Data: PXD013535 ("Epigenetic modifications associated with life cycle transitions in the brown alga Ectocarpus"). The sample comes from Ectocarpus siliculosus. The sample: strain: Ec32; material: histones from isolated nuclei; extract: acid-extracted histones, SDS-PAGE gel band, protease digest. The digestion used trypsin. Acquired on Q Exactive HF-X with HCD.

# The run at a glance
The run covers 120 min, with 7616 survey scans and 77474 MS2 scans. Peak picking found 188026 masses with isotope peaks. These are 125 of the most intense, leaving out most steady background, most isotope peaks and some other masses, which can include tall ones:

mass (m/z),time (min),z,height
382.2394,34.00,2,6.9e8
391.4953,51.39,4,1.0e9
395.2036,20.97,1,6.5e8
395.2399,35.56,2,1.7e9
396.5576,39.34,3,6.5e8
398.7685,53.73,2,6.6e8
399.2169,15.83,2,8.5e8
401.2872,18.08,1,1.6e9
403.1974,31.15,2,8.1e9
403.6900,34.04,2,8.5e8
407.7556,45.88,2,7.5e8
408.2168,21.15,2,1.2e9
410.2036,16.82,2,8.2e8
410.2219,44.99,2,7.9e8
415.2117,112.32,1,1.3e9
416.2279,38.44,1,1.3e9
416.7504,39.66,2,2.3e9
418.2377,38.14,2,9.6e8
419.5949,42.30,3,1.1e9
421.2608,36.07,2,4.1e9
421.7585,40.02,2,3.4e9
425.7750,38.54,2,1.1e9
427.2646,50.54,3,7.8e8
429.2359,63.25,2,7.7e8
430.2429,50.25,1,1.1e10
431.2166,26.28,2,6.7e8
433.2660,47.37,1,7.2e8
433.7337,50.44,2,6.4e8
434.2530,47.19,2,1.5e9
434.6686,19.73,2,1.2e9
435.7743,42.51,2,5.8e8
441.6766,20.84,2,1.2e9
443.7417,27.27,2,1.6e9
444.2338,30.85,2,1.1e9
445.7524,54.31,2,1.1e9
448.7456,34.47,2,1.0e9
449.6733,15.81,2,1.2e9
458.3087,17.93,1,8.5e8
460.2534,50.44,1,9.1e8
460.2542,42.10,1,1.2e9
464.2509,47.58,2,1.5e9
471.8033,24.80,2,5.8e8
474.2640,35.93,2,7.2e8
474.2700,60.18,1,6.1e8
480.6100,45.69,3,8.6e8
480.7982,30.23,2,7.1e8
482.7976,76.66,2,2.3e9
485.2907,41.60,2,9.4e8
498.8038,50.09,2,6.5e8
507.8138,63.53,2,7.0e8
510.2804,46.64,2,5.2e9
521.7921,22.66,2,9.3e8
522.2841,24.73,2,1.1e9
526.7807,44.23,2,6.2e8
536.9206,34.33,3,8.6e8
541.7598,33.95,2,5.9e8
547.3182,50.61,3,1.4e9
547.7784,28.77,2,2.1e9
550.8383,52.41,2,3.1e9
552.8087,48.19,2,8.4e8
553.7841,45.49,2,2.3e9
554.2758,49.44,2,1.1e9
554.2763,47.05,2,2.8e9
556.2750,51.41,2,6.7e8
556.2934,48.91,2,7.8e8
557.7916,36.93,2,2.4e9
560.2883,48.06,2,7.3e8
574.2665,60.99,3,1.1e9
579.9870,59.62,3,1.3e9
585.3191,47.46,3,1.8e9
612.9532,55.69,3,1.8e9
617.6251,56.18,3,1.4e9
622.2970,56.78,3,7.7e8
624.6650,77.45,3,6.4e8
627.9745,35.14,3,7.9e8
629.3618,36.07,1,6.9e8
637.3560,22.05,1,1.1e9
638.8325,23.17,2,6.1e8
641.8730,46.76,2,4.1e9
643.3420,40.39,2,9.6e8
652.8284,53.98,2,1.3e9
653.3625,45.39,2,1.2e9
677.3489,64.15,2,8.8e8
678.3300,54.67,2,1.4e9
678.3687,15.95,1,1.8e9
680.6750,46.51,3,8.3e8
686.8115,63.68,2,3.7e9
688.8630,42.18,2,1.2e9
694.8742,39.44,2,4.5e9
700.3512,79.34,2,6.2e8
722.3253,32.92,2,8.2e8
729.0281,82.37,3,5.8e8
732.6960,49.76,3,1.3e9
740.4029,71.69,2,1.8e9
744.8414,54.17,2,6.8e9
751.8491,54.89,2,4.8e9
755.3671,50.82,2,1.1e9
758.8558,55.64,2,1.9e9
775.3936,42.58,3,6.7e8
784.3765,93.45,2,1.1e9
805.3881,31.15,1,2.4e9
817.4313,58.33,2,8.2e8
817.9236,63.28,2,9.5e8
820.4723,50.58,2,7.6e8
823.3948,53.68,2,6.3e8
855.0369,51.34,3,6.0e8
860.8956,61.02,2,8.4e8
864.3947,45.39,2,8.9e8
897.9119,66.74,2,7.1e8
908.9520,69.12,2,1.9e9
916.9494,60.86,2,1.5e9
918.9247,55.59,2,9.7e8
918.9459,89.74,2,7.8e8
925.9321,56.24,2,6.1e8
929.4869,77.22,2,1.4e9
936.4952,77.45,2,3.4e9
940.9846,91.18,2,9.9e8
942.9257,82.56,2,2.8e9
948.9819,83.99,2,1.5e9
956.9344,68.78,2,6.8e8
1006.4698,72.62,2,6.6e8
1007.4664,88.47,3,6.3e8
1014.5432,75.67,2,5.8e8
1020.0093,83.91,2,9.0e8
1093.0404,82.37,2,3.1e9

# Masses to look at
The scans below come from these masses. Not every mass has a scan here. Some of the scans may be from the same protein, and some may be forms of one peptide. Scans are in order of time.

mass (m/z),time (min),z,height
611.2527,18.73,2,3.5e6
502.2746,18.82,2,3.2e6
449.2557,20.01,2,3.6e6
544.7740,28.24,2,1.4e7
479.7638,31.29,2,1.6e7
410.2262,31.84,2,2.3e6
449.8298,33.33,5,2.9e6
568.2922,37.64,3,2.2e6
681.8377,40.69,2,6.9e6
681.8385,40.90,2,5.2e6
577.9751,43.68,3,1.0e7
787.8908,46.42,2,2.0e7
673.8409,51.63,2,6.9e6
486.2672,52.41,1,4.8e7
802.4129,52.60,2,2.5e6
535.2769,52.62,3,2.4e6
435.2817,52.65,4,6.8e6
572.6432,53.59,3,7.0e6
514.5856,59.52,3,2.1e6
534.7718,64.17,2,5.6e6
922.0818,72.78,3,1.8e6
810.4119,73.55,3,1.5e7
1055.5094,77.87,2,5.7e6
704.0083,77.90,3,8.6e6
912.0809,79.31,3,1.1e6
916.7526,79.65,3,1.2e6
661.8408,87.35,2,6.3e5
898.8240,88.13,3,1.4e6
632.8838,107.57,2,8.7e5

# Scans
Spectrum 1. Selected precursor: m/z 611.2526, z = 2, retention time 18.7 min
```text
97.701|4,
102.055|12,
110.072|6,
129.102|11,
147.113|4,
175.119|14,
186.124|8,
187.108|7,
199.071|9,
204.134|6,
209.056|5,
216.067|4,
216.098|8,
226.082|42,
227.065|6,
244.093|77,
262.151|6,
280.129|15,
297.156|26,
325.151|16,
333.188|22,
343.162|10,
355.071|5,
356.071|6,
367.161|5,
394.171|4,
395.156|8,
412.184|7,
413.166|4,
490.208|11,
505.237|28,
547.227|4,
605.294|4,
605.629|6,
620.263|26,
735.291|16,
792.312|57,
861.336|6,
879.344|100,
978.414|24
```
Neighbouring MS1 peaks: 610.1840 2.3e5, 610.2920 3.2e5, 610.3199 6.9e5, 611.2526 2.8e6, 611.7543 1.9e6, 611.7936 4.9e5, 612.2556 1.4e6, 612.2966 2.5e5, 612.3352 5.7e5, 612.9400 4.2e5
Peak identities:
ion	m/z
y1	175.119
y2	262.151
y5	505.237
y6	620.263
y10	978.414
y11^2	547.227
b2	244.093
b2-18	226.082
b2-17	227.065
a2	216.098
immonium E	102.055
Peptide call: QDTEGADGGESR
Confidence in the match: 99%
Protein: Uncharacterized protein (Esi_0256_0002, D7FTQ8)

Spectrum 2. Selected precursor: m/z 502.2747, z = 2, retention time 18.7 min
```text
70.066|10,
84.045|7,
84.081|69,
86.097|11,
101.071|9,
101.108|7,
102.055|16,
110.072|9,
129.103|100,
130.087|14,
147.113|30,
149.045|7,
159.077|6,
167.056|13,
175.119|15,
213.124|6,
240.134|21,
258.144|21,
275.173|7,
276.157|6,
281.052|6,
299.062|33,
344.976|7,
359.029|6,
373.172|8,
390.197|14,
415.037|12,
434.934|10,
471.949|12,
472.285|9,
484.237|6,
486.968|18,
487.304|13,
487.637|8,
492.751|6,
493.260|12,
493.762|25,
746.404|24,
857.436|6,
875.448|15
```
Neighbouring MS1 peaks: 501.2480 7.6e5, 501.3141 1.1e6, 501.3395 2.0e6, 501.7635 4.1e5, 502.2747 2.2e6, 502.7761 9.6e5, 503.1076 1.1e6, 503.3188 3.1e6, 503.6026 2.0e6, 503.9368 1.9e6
Peak identities:
ion	m/z
y1	147.113
y3	275.173
y4	390.197
y7	746.404
y8	875.448
b2	258.144
b8	857.436
y1-18	129.103
y1-17	130.087
y4-17	373.172
b2-18	240.134
a1	101.108
precursor-17^2	493.762
immonium E-18	84.045
immonium K-17	84.081
immonium E	102.055
Peptide call: KEVKEDAGK
Confidence in the match: 40%
Other possibilities: KVEKEDAGK, 35%; KDALTAQEK, 5%

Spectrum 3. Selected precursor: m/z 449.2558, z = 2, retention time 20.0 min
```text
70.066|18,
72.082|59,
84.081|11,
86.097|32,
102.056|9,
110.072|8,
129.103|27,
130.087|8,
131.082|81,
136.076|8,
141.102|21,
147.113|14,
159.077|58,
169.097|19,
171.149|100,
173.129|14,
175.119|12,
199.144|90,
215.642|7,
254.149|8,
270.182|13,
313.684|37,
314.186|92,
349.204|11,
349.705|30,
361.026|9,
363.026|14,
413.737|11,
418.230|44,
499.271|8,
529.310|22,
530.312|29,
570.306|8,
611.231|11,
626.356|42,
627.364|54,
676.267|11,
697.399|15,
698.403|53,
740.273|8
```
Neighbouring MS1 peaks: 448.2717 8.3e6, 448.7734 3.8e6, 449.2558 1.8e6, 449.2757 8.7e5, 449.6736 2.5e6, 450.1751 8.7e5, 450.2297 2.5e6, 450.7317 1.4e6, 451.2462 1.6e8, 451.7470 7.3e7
Peak identities:
ion	m/z
y1	147.113
y5	626.356
y5^2	313.684
y7^2	413.737
b2	159.077
y1-18	129.103
y1-17	130.087
b3-18	254.149
a2	131.082
immonium K-17	84.081
immonium L/I	86.097
immonium Y	136.076
Peptide call: ASLSTYKK
Confidence in the match: 95%
Protein: Uncharacterized protein (Esi_0123_0068, D7FIT2)

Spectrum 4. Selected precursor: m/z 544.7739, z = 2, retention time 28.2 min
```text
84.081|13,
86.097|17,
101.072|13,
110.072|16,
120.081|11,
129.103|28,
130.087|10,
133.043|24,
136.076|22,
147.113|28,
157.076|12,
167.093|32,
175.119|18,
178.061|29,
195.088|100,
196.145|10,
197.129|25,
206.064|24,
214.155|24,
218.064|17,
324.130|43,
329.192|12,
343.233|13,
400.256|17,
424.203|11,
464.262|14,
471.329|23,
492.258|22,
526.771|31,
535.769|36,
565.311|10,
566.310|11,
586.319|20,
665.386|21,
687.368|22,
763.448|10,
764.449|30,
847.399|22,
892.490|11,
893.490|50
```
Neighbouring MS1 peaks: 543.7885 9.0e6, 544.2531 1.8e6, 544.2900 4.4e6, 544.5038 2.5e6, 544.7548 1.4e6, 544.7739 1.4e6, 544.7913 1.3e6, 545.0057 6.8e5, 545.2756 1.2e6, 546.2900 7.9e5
Peak identities:
ion	m/z
y1	147.113
y3	343.233
y4	400.256
y6	586.319
y7	687.368
y8	847.399
y8^2	424.203
y1-18	129.103
y1-17	130.087
a1	101.072
a2	214.155
precursor-18^2	535.769
immonium K-17	84.081
immonium L/I	86.097
immonium C(cam)	133.043
Peptide call: QLC(cam)TGEGPVK
Confidence in the match: 99%
Protein: Peptidyl-prolyl cis-trans isomerase (Esi_0107_0076, D7FHE4)

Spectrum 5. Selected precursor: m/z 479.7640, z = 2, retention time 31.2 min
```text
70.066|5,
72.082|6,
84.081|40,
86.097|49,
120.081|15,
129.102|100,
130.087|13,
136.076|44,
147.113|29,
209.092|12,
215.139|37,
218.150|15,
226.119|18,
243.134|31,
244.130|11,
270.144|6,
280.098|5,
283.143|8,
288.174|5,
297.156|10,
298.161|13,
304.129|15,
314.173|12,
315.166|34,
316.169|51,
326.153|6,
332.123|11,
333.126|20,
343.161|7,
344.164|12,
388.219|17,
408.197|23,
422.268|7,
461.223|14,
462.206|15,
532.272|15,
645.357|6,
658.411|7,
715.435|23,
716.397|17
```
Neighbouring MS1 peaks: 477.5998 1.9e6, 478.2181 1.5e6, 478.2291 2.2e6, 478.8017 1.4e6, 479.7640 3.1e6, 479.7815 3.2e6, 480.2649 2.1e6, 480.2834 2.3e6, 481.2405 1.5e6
Peak identities:
ion	m/z
y1	147.113
y4	388.219
y6	532.272
y7	645.357
y8	716.397
b2	243.134
b3	314.173
y1-18	129.102
y1-17	130.087
a2	215.139
immonium P	70.066
immonium K-17	84.081
immonium L/I	86.097
Peptide call: LEALGSPSGK
Confidence in the match: 99%
Protein: Peptidyl-prolyl cis-trans isomerase (Esi_0107_0076, D7FHE4)

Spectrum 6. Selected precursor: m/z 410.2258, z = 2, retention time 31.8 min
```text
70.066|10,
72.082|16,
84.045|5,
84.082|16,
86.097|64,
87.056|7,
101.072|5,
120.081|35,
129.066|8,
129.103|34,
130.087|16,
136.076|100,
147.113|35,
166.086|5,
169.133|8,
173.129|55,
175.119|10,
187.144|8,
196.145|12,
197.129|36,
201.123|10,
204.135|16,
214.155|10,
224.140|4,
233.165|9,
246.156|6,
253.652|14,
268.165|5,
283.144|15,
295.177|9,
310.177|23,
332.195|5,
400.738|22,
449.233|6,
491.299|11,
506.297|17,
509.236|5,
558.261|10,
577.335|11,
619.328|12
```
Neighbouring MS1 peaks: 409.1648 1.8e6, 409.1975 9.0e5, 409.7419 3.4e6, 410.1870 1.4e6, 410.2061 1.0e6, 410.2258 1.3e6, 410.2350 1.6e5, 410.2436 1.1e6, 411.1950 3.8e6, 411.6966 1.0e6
Peak identities: none
Peptide call: not identified

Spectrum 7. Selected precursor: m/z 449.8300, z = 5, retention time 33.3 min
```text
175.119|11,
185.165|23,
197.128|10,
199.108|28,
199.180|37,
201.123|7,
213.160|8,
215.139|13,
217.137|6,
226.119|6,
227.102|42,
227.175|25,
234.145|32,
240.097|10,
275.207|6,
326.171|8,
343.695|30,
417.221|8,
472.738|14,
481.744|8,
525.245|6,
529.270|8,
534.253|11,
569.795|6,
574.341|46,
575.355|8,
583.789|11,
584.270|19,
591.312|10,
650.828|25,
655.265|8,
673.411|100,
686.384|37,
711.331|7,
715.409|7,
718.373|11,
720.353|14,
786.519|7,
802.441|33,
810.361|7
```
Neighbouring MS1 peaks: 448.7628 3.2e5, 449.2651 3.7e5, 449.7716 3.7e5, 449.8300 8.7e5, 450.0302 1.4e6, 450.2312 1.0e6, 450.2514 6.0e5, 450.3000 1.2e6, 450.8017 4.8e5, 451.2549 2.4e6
Peak identities: none
Peptide call: no reliable match

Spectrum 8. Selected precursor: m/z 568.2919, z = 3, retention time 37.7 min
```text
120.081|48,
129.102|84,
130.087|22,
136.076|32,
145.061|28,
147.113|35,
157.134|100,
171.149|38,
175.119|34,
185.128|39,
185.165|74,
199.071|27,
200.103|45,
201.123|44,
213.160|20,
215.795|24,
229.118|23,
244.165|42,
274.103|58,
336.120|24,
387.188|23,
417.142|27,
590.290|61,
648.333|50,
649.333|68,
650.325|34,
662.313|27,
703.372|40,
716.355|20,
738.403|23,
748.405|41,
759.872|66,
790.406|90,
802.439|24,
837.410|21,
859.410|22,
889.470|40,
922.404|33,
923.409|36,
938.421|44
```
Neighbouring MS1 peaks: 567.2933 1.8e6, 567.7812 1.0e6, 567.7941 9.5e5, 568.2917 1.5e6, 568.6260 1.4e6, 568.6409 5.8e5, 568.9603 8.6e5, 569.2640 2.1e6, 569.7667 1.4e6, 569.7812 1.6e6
Peak identities:
ion	m/z
y1	147.113
y7	802.439
y8	889.470
y13^2	716.355
y14^2	759.872
b2	185.128
y1-18	129.102
y1-17	130.087
a2	157.134
a3	244.165
DLSA internal	387.188
Peptide call: ALSGQEDLSAEEVARK
Confidence in the match: 90%
Protein: ATP-dependent protease peptidase subunit (Esi_0005_0263, D8LNX4)

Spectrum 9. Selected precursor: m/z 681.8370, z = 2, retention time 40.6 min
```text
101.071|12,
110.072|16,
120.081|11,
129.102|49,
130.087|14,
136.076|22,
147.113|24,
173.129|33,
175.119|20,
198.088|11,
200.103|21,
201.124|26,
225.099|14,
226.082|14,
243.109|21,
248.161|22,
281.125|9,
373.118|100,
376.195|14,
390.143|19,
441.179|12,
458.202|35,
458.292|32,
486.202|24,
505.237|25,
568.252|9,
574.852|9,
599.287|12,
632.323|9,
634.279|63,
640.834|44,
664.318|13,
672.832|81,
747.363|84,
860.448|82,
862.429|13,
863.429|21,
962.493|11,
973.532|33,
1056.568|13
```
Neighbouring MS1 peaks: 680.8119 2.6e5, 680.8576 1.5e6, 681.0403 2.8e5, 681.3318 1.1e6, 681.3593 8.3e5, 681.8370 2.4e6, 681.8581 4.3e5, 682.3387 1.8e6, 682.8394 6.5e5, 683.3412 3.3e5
Peak identities:
ion	m/z
y1	175.119
y3	376.195
y4	505.237
y5	634.279
y6	747.363
y7	860.448
y8	973.532
b2	243.109
b3	390.143
y9-64	1056.568
b2-18	225.099
b2-17	226.082
b3-17	373.118
b4-17	486.202
b5-17	599.287
a1	101.071
precursor-18^2	672.832
Peptide call: QNM(ox)ILIEENSR
Confidence in the match: 99%
Protein: Uncharacterized protein (Esi_0123_0068, D7FIT2)

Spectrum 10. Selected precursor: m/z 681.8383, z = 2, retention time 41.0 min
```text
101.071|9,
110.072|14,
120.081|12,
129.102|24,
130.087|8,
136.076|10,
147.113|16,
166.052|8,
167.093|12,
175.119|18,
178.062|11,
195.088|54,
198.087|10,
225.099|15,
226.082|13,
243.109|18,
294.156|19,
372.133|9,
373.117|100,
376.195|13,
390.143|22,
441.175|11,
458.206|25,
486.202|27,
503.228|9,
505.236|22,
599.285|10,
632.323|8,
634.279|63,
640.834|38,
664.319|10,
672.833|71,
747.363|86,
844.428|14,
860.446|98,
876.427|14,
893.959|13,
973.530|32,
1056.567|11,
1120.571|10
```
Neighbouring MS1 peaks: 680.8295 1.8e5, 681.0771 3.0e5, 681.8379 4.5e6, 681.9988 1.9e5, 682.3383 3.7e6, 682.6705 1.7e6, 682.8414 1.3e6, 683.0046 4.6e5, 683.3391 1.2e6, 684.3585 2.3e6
Same precursor as scan 9 and at about the same time. Recurring here: that scan's b3, y1, y3, y4, y5, y6, y7 and y8.
Peak identities:
ion	m/z
y1	175.119
y3	376.195
y4	505.236
y5	634.279
y6	747.363
y7	860.446
y8	973.530
y9	1120.571
b2	243.109
b3	390.143
b4	503.228
y9-64	1056.567
b2-18	225.099
b2-17	226.082
b3-18	372.133
b3-17	373.117
b4-17	486.202
b5-17	599.285
a1	101.071
precursor-18^2	672.833
Peptide call: QNM(ox)ILIEENSR
Confidence in the match: 99%
Protein: Uncharacterized protein (Esi_0123_0068, D7FIT2)

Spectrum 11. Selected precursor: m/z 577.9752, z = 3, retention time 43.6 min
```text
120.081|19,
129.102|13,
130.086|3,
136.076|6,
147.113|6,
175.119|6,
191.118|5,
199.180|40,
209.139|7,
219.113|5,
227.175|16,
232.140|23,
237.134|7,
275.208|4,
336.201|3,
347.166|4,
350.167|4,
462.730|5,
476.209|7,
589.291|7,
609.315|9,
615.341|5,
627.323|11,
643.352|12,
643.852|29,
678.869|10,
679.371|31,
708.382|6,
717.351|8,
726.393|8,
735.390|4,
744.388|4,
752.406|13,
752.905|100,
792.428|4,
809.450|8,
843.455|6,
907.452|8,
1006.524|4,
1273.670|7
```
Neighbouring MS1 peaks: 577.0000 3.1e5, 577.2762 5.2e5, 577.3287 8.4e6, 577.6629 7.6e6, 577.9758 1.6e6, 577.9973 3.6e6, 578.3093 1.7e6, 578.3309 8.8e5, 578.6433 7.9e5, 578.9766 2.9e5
Peak identities:
ion	m/z
y1	147.113
y2	275.208
y7	792.428
y8	907.452
y9	1006.524
b2	237.134
b3	336.201
b6	627.323
b7	726.393
y1-18	129.102
y1-17	130.086
y8-64	843.455
b6-18	609.315
b7-18	708.382
a2	209.139
immonium F	120.081
Peptide call: HVVFGSVVDGM(ox)DVVKK
Confidence in the match: 99%
Protein: Peptidyl-prolyl cis-trans isomerase (Esi_0107_0076, D7FHE4)

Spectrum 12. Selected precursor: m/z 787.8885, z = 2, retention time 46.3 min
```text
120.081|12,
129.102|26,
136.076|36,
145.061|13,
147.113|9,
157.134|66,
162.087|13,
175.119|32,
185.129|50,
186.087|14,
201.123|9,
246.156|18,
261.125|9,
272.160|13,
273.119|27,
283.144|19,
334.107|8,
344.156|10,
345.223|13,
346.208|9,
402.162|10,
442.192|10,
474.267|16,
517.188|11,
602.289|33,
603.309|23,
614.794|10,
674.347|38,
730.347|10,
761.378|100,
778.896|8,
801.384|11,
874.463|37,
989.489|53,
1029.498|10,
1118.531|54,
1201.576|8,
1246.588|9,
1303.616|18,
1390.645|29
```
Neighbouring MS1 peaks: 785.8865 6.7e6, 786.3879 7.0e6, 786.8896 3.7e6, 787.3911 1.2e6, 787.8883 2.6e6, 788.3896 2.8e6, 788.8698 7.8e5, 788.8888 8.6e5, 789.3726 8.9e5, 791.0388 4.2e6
Relative to scan 8, this peptide measures about 128.09 Da lighter. Shared peaks include that scan's b2. Moved by the same mass: scan 8's y7 to 674.347 (y6 here), y8 to 761.378 (y7 here).
Peak identities:
ion	m/z
y1	175.119
y2	246.156
y3	345.223
y4	474.267
y5	603.309
y6	674.347
y7	761.378
y8	874.463
y9	989.489
y10	1118.531
y11	1246.588
y12	1303.616
y13	1390.645
b2	185.129
b3	272.160
y11-18^2	614.794
a2	157.134
SG internal	145.061
GQ internal	186.087
LS internal	201.123
SGQ internal	273.119
SGQE internal	402.162
Peptide call: ALSGQEDLSAEEVAR
Confidence in the match: 99%
Protein: ATP-dependent protease peptidase subunit (Esi_0005_0263, D8LNX4)

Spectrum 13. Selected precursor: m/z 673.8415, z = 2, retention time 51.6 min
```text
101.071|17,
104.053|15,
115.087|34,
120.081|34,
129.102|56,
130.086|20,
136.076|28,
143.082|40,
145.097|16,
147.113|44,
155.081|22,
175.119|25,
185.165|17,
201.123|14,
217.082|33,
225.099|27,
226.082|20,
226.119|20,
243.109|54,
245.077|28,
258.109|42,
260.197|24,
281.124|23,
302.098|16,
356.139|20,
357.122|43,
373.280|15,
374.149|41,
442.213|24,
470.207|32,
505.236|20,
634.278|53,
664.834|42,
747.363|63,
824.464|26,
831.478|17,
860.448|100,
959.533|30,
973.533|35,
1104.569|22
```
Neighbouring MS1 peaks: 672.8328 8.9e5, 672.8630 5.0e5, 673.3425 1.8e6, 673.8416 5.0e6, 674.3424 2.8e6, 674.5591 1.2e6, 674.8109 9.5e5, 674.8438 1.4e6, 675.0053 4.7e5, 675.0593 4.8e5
Compared with scan 9, the neutral mass is about 15.99 Da lighter. Shared peaks include that scan's b2, y1, y4, y5, y6, y7 and y8. Moved by the same mass: that scan's b3 to 374.149.
Peak identities:
ion	m/z
y1	175.119
y4	505.236
y5	634.278
y6	747.363
y7	860.448
y8	973.533
y9	1104.569
b2	243.109
b3	374.149
b2-18	225.099
b2-17	226.082
b3-18	356.139
b3-17	357.122
b4-17	470.207
a1	101.071
precursor-18^2	664.834
immonium M	104.053
Peptide call: QNMILIEENSR
Confidence in the match: 99%
Protein: Uncharacterized protein (Esi_0123_0068, D7FIT2)

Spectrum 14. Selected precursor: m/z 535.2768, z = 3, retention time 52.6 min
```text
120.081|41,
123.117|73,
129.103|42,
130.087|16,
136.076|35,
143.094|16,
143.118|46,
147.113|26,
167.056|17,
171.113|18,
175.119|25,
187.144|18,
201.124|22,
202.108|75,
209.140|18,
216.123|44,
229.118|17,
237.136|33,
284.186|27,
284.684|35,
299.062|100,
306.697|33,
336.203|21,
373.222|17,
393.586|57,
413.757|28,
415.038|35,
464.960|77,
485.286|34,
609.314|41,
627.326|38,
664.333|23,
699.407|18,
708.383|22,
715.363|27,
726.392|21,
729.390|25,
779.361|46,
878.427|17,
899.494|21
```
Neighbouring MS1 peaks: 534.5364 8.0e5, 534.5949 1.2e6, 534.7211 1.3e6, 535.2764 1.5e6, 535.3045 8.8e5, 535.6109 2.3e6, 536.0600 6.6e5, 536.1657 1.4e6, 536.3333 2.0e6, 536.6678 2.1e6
Relative to scan 11, this peptide measures about 128.10 Da lighter. Recurring here: scan 11's b2, b3, b6, b7 and y1. Moved by the same mass: scan 11's y7 to 664.333 (y6 here), y8 to 779.361 (y7 here), y9 to 878.427 (y8 here).
Peak identities:
ion	m/z
y1	147.113
y6	664.333
y7	779.361
y8	878.427
b2	237.136
b3	336.203
b6	627.326
b7	726.392
y1-18	129.103
y1-17	130.087
y7-64	715.363
b6-18	609.314
b7-18	708.383
a2	209.140
immonium F	120.081
Peptide call: HVVFGSVVDGM(ox)DVVK
Confidence in the match: 99%
Protein: Peptidyl-prolyl cis-trans isomerase (Esi_0107_0076, D7FHE4)

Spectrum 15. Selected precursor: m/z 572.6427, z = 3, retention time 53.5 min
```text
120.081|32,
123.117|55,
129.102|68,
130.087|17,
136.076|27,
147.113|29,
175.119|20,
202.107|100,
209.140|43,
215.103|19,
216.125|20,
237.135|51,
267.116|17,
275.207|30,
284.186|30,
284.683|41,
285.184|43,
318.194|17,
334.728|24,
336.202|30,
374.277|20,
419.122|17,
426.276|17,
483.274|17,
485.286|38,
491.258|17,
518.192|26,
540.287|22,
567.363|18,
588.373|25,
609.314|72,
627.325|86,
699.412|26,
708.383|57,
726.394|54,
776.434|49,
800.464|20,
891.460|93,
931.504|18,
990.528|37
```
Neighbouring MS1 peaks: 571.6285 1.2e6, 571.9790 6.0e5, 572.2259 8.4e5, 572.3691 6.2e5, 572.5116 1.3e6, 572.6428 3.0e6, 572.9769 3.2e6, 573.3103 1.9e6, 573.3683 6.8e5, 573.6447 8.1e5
Relative to scan 11, the neutral mass is about 16.00 Da lighter. The peaks in common include that scan's b2, b3, b6, b7, y1 and y2. Moved by the same mass: scan 11's y7 to 776.434, y8 to 891.460, y9 to 990.528.
Peak identities:
ion	m/z
y1	147.113
y2	275.207
y3	374.277
y5	588.373
y7	776.434
y8	891.460
y9	990.528
b2	237.135
b3	336.202
b4	483.274
b6	627.325
b7	726.394
y1-18	129.102
y1-17	130.087
b3-18	318.194
b6-18	609.314
b7-18	708.383
a2	209.140
VD internal	215.103
DGMD internal	419.122
immonium F	120.081
Peptide call: HVVFGSVVDGMDVVKK
Confidence in the match: 99%
Protein: Peptidyl-prolyl cis-trans isomerase (Esi_0107_0076, D7FHE4)

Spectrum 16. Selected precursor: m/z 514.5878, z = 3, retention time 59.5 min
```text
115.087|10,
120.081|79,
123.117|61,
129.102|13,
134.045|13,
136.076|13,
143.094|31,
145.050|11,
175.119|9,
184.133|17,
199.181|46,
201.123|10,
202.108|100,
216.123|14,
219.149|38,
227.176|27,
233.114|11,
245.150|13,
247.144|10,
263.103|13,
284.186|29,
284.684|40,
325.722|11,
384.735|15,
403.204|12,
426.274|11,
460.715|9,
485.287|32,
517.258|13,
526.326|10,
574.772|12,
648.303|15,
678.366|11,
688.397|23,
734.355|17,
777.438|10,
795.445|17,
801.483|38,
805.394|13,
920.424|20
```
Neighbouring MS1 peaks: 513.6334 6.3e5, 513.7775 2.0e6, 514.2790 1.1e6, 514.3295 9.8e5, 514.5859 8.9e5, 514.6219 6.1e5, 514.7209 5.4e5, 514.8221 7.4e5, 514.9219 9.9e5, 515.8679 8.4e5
Peak identities:
ion	m/z
y1	175.119
y7	734.355
y8	805.394
y8^2	403.204
y9	920.424
y9^2	460.715
y10^2	517.258
y11^2	574.772
y12^2	648.303
b2	247.144
a2	219.149
immonium F	120.081
Peptide call: VFFDIDAGGKEMGR
Confidence in the match: 99%
Protein: Peptidyl-prolyl cis-trans isomerase (Esi_0107_0076, D7FHE4)

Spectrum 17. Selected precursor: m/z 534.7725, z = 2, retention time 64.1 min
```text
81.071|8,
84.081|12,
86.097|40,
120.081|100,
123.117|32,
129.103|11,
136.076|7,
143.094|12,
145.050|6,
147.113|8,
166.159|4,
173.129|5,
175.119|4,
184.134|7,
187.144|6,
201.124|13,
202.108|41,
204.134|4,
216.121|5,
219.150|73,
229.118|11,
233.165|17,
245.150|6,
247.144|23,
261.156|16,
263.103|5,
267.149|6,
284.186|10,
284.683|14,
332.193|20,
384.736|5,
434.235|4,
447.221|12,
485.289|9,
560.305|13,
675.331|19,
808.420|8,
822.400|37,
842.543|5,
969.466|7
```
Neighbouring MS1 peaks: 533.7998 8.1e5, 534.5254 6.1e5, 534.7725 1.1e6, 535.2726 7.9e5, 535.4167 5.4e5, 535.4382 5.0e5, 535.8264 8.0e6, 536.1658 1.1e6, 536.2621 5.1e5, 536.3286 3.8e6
Peak identities:
ion	m/z
y1	147.113
y2	204.134
y3	261.156
y4	332.193
y5	447.221
y6	560.305
y7	675.331
y8	822.400
y9	969.466
b2	247.144
y1-18	129.103
a2	219.150
DI-28 internal	201.124
DI internal	229.118
FD internal	263.103
immonium K-17	84.081
immonium L/I	86.097
immonium F	120.081
Peptide call: VFFDIDAGGK
Confidence in the match: 99%
Protein: Peptidyl-prolyl cis-trans isomerase (Esi_0107_0076, D7FHE4)

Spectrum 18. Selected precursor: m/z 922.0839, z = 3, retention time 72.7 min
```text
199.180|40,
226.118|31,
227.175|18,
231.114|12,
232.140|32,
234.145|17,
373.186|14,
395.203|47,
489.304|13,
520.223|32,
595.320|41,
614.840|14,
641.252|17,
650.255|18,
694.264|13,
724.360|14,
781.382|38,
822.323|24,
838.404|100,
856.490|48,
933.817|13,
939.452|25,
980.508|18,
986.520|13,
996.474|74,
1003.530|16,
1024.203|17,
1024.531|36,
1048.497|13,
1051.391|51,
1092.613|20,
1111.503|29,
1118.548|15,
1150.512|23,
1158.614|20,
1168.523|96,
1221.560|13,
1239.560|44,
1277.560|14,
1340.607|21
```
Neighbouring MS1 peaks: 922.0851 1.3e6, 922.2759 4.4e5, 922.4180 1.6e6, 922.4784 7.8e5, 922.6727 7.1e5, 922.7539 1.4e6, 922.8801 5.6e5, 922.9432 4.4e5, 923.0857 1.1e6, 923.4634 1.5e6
Peak identities:
ion	m/z
y2	232.140
y3	395.203
y5	595.320
y6	724.360
y7	781.382
y8	838.404
y9	939.452
y10	996.474
y11	1111.503
y12	1168.523
y13	1239.560
y14	1340.607
b2	227.175
b8	1048.497
b11	1277.560
y12-18	1150.512
a2	199.180
PQ internal	226.118
PQF internal	373.186
PQFM(ox) internal	520.223
PQFM(ox)C(pam) internal	694.264
PQFM(ox)C(pam)Q internal	822.323
Peptide call: IIPQFM(ox)C(pam)QGGDFTAGDGTGGESIYGR
Confidence in the match: 65%
Protein: Peptidyl-prolyl cis-trans isomerase (Esi_0107_0076, D7FHE4), if the peptide is right

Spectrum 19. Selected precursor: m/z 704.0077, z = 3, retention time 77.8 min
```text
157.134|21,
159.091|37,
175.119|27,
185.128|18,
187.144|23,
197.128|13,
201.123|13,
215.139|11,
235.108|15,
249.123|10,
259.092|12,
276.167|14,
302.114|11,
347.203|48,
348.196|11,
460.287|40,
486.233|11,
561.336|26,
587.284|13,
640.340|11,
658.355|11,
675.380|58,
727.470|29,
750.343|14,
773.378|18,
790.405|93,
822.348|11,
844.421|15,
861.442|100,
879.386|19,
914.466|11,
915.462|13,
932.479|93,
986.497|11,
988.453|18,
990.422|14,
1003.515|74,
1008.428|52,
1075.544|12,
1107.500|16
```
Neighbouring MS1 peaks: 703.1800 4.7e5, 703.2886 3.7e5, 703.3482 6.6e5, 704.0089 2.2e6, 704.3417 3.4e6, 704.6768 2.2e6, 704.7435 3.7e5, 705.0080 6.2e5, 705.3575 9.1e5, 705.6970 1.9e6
Peak identities:
ion	m/z
y1	175.119
y2	276.167
y3	347.203
y4	460.287
y5	561.336
y6	675.380
y7	790.405
y8	861.442
y9	932.479
y10	1003.515
b2	185.128
b4	486.233
b5	587.284
b6	750.343
b7	879.386
b8	1008.428
b9	1107.500
y6-17	658.355
y7-17	773.378
y8-17	844.421
y9-18	914.466
y10-17	986.497
b8-18	990.422
a2	157.134
TI-28 internal	187.144
TI-18 internal	197.128
TI internal	215.139
EE internal	259.092
WD internal	302.114
immonium W	159.091
Peptide call: LAWDTYEEVAAADNTIATR
Confidence in the match: 99%
Protein: Uncharacterized protein (Esi_0123_0068, D7FIT2)

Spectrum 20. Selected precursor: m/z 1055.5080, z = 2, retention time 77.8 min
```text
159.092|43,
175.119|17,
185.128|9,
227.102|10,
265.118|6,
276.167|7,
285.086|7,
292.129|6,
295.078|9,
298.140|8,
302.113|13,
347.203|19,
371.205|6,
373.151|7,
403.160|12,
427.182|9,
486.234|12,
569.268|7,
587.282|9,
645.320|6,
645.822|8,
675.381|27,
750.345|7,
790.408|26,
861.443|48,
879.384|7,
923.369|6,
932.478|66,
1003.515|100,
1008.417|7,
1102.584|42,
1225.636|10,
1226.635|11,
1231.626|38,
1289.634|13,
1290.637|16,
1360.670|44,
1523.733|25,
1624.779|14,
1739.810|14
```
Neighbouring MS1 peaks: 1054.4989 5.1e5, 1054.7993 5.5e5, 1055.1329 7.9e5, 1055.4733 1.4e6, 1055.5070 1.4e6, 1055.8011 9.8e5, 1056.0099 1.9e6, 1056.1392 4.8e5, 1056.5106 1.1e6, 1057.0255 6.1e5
The same neutral mass as scan 19, at another charge and at about the same time. Recurring here: scan 19's y1, y2, y3, y6, y7, y8, y9 and y10.
Peak identities:
ion	m/z
y1	175.119
y2	276.167
y3	347.203
y6	675.381
y7	790.408
y8	861.443
y9	932.478
y10	1003.515
y11	1102.584
y12	1231.626
y13	1360.670
y14	1523.733
y15	1624.779
y16	1739.810
b2	185.128
b3	371.205
b4	486.234
b5	587.282
b6	750.345
b7	879.384
b5-18	569.268
TY internal	265.118
WD internal	302.113
AWD internal	373.151
WDT internal	403.160
immonium W	159.092
Peptide call: LAWDTYEEVAAADNTIATR
Confidence in the match: 99%
Protein: Uncharacterized protein (Esi_0123_0068, D7FIT2)

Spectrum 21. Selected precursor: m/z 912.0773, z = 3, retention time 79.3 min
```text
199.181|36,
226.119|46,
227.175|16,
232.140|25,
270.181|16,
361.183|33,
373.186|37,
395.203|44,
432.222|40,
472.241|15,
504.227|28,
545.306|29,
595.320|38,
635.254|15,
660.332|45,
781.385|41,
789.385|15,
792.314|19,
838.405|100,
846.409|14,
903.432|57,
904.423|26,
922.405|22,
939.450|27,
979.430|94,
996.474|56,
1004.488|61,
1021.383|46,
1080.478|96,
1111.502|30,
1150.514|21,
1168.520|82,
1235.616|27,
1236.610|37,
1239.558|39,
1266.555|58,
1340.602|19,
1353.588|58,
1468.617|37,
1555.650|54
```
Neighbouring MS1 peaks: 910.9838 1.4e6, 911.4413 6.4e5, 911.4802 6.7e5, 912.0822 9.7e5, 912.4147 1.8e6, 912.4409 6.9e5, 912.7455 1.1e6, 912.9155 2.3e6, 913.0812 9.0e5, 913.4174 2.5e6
Peak identities:
ion	m/z
y2	232.140
y3	395.203
y5	595.320
y7	781.385
y8	838.405
y9	939.450
y10	996.474
y11	1111.502
y12	1168.520
y13	1239.558
y14	1340.602
b2	227.175
y12-18	1150.514
a2	199.181
PQ internal	226.119
PQF internal	373.186
PQFM internal	504.227
PQFMC(cam)Q internal	792.314
Peptide call: IIPQFMC(cam)QGGDFTAGDGTGGESIYGR
Confidence in the match: 90%
Protein: Peptidyl-prolyl cis-trans isomerase (Esi_0107_0076, D7FHE4)

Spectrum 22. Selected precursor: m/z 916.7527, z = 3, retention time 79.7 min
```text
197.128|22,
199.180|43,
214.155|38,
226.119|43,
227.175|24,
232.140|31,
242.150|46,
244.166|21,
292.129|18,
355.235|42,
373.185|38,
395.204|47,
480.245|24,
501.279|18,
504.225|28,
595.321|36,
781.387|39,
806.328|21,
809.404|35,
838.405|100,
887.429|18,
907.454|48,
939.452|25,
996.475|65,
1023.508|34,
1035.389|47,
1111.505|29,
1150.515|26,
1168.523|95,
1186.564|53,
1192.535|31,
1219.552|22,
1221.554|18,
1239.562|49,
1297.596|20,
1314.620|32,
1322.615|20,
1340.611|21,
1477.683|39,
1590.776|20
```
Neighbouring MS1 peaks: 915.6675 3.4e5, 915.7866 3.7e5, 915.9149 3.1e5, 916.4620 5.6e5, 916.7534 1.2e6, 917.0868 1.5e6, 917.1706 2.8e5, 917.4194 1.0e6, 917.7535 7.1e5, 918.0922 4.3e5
Peak identities:
ion	m/z
y2	232.140
y3	395.204
y5	595.321
y7	781.387
y8	838.405
y9	939.452
y10	996.475
y11	1111.505
y12	1168.523
y13	1239.562
y14	1340.611
b2	227.175
y12-18	1150.515
y13-18	1221.554
a2	199.180
PQ internal	226.119
PQF internal	373.185
PQFM internal	504.225
PQFMC(pam)Q internal	806.328
Peptide call: IIPQFMC(pam)QGGDFTAGDGTGGESIYGR
Confidence in the match: 35%
Protein: Peptidyl-prolyl cis-trans isomerase (Esi_0107_0076, D7FHE4), if the peptide is right

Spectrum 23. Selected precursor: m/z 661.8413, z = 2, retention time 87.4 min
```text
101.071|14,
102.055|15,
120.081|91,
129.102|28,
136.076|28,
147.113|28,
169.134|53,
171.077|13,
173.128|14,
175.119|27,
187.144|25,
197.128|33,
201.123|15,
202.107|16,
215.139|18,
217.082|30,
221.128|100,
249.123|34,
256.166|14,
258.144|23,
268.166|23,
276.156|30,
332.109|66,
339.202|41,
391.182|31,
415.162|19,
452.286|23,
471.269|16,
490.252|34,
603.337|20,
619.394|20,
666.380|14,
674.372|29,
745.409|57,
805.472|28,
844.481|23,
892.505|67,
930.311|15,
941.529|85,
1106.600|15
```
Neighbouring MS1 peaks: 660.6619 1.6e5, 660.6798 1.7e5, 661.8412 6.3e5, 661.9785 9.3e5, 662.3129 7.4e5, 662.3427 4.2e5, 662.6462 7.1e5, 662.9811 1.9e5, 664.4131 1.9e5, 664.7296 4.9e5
Peak identities:
ion	m/z
y1	175.119
y5	619.394
y6	805.472
y7	892.505
y9	1106.600
b2	217.082
b3	332.109
immonium F	120.081
Peptide call: TDDVSWFLLAR
Confidence in the match: 99%
Protein: PH domain-containing protein (Esi_0138_0007, D7FJU8)

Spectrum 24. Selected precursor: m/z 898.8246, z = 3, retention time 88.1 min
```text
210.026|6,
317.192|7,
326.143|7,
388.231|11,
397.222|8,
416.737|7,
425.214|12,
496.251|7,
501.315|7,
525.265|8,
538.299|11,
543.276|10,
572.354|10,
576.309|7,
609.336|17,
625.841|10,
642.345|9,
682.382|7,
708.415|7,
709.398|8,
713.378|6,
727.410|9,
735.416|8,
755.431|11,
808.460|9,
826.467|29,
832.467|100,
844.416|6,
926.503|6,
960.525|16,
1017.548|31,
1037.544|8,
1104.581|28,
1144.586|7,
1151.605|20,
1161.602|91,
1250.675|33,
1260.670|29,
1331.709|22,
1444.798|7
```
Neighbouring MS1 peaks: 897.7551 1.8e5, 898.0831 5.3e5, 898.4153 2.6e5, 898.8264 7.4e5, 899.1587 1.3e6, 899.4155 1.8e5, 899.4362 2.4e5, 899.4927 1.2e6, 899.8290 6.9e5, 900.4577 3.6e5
Peak identities:
ion	m/z
y3	317.192
y4	388.231
y5	501.315
y6	572.354
y7	735.416
y8	832.467
y8^2	416.737
y9	960.525
y10	1017.548
y11	1104.581
y12	1161.602
y13	1260.670
y14	1331.709
y15	1444.798
b6	543.276
b7	642.345
b8	755.431
b9	826.467
b13	1151.605
b14	1250.675
b6-18	525.265
b9-18	808.460
PNGGV internal	425.214
PNGGVI internal	538.299
Peptide call: VTGLGDVLAPNGGVIAVGSGQPYALAAAR
Confidence in the match: 99%
Protein: ATP-dependent protease peptidase subunit (Esi_0005_0263, D8LNX4)

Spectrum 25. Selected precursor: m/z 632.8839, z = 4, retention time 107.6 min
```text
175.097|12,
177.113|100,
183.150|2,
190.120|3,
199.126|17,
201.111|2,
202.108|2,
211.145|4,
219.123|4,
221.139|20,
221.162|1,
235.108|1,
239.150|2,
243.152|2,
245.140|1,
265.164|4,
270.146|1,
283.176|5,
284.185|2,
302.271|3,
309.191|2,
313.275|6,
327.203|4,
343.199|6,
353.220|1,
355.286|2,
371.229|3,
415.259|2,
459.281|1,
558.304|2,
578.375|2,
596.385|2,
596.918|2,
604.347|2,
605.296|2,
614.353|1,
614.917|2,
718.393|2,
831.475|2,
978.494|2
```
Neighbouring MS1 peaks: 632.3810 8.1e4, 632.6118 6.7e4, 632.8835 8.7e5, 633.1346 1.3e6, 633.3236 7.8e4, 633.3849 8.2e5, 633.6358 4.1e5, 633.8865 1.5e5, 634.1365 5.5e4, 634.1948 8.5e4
Peak identities: none
Peptide call: not identified

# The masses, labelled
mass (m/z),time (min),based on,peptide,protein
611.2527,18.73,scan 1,QDTEGADGGESR,Uncharacterized protein (D7FTQ8)
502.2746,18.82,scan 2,KEVKEDAGK (only a guess),-
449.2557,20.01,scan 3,ASLSTYKK,Uncharacterized protein (D7FIT2)
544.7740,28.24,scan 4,QLC(cam)TGEGPVK,Peptidyl-prolyl cis-trans isomerase (D7FHE4)
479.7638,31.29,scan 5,LEALGSPSGK,Peptidyl-prolyl cis-trans isomerase (D7FHE4)
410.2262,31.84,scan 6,unknown,-
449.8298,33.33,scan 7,unknown,-
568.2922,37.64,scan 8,ALSGQEDLSAEEVARK,ATP-dependent protease peptidase subunit (D8LNX4)
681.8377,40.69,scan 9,QNM(ox)ILIEENSR,Uncharacterized protein (D7FIT2)
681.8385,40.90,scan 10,QNM(ox)ILIEENSR,Uncharacterized protein (D7FIT2)
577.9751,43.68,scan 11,HVVFGSVVDGM(ox)DVVKK,Peptidyl-prolyl cis-trans isomerase (D7FHE4)
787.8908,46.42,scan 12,ALSGQEDLSAEEVAR,ATP-dependent protease peptidase subunit (D8LNX4)
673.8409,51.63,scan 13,QNMILIEENSR,Uncharacterized protein (D7FIT2)
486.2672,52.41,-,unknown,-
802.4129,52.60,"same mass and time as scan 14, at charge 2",HVVFGSVVDGM(ox)DVVK,Peptidyl-prolyl cis-trans isomerase (D7FHE4)
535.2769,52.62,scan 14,HVVFGSVVDGM(ox)DVVK,Peptidyl-prolyl cis-trans isomerase (D7FHE4)
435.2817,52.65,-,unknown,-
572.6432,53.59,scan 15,HVVFGSVVDGMDVVKK,Peptidyl-prolyl cis-trans isomerase (D7FHE4)
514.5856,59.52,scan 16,VFFDIDAGGKEMGR,Peptidyl-prolyl cis-trans isomerase (D7FHE4)
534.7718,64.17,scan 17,VFFDIDAGGK,Peptidyl-prolyl cis-trans isomerase (D7FHE4)
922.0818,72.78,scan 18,IIPQFM(ox)C(pam)QGGDFTAGDGTGGESIYGR (uncertain),"Peptidyl-prolyl cis-trans isomerase (D7FHE4), if the peptide is right"
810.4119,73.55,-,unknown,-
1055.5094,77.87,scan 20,LAWDTYEEVAAADNTIATR,Uncharacterized protein (D7FIT2)
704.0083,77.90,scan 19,LAWDTYEEVAAADNTIATR,Uncharacterized protein (D7FIT2)
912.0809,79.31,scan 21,IIPQFMC(cam)QGGDFTAGDGTGGESIYGR,Peptidyl-prolyl cis-trans isomerase (D7FHE4)
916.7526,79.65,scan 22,IIPQFMC(pam)QGGDFTAGDGTGGESIYGR (only a guess),"Peptidyl-prolyl cis-trans isomerase (D7FHE4), if the peptide is right"
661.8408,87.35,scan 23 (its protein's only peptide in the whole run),TDDVSWFLLAR,PH domain-containing protein (D7FJU8) (rests on one peptide)
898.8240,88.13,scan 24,VTGLGDVLAPNGGVIAVGSGQPYALAAAR,ATP-dependent protease peptidase subunit (D8LNX4)
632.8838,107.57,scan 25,unknown,-

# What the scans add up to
- Scans 3, 9, 10, 13, 19 and 20: 3 peptides of Uncharacterized protein (Esi_0123_0068, D7FIT2). These scans cover residues 72-90, 136-146 and 149-156 of its 156 residues.
- Scans 4, 5, 11, 14, 15, 16, 17 and 21: 7 peptides of Peptidyl-prolyl cis-trans isomerase (Esi_0107_0076, D7FHE4). These scans cover residues 21-34, 53-62, 72-97 and 142-167 of its 180 residues. Scans 18 and 22 may belong here too.
- Scans 8, 12 and 24: 3 peptides of ATP-dependent protease peptidase subunit (Esi_0005_0263, D8LNX4). These scans cover residues 138-182 of its 212 residues.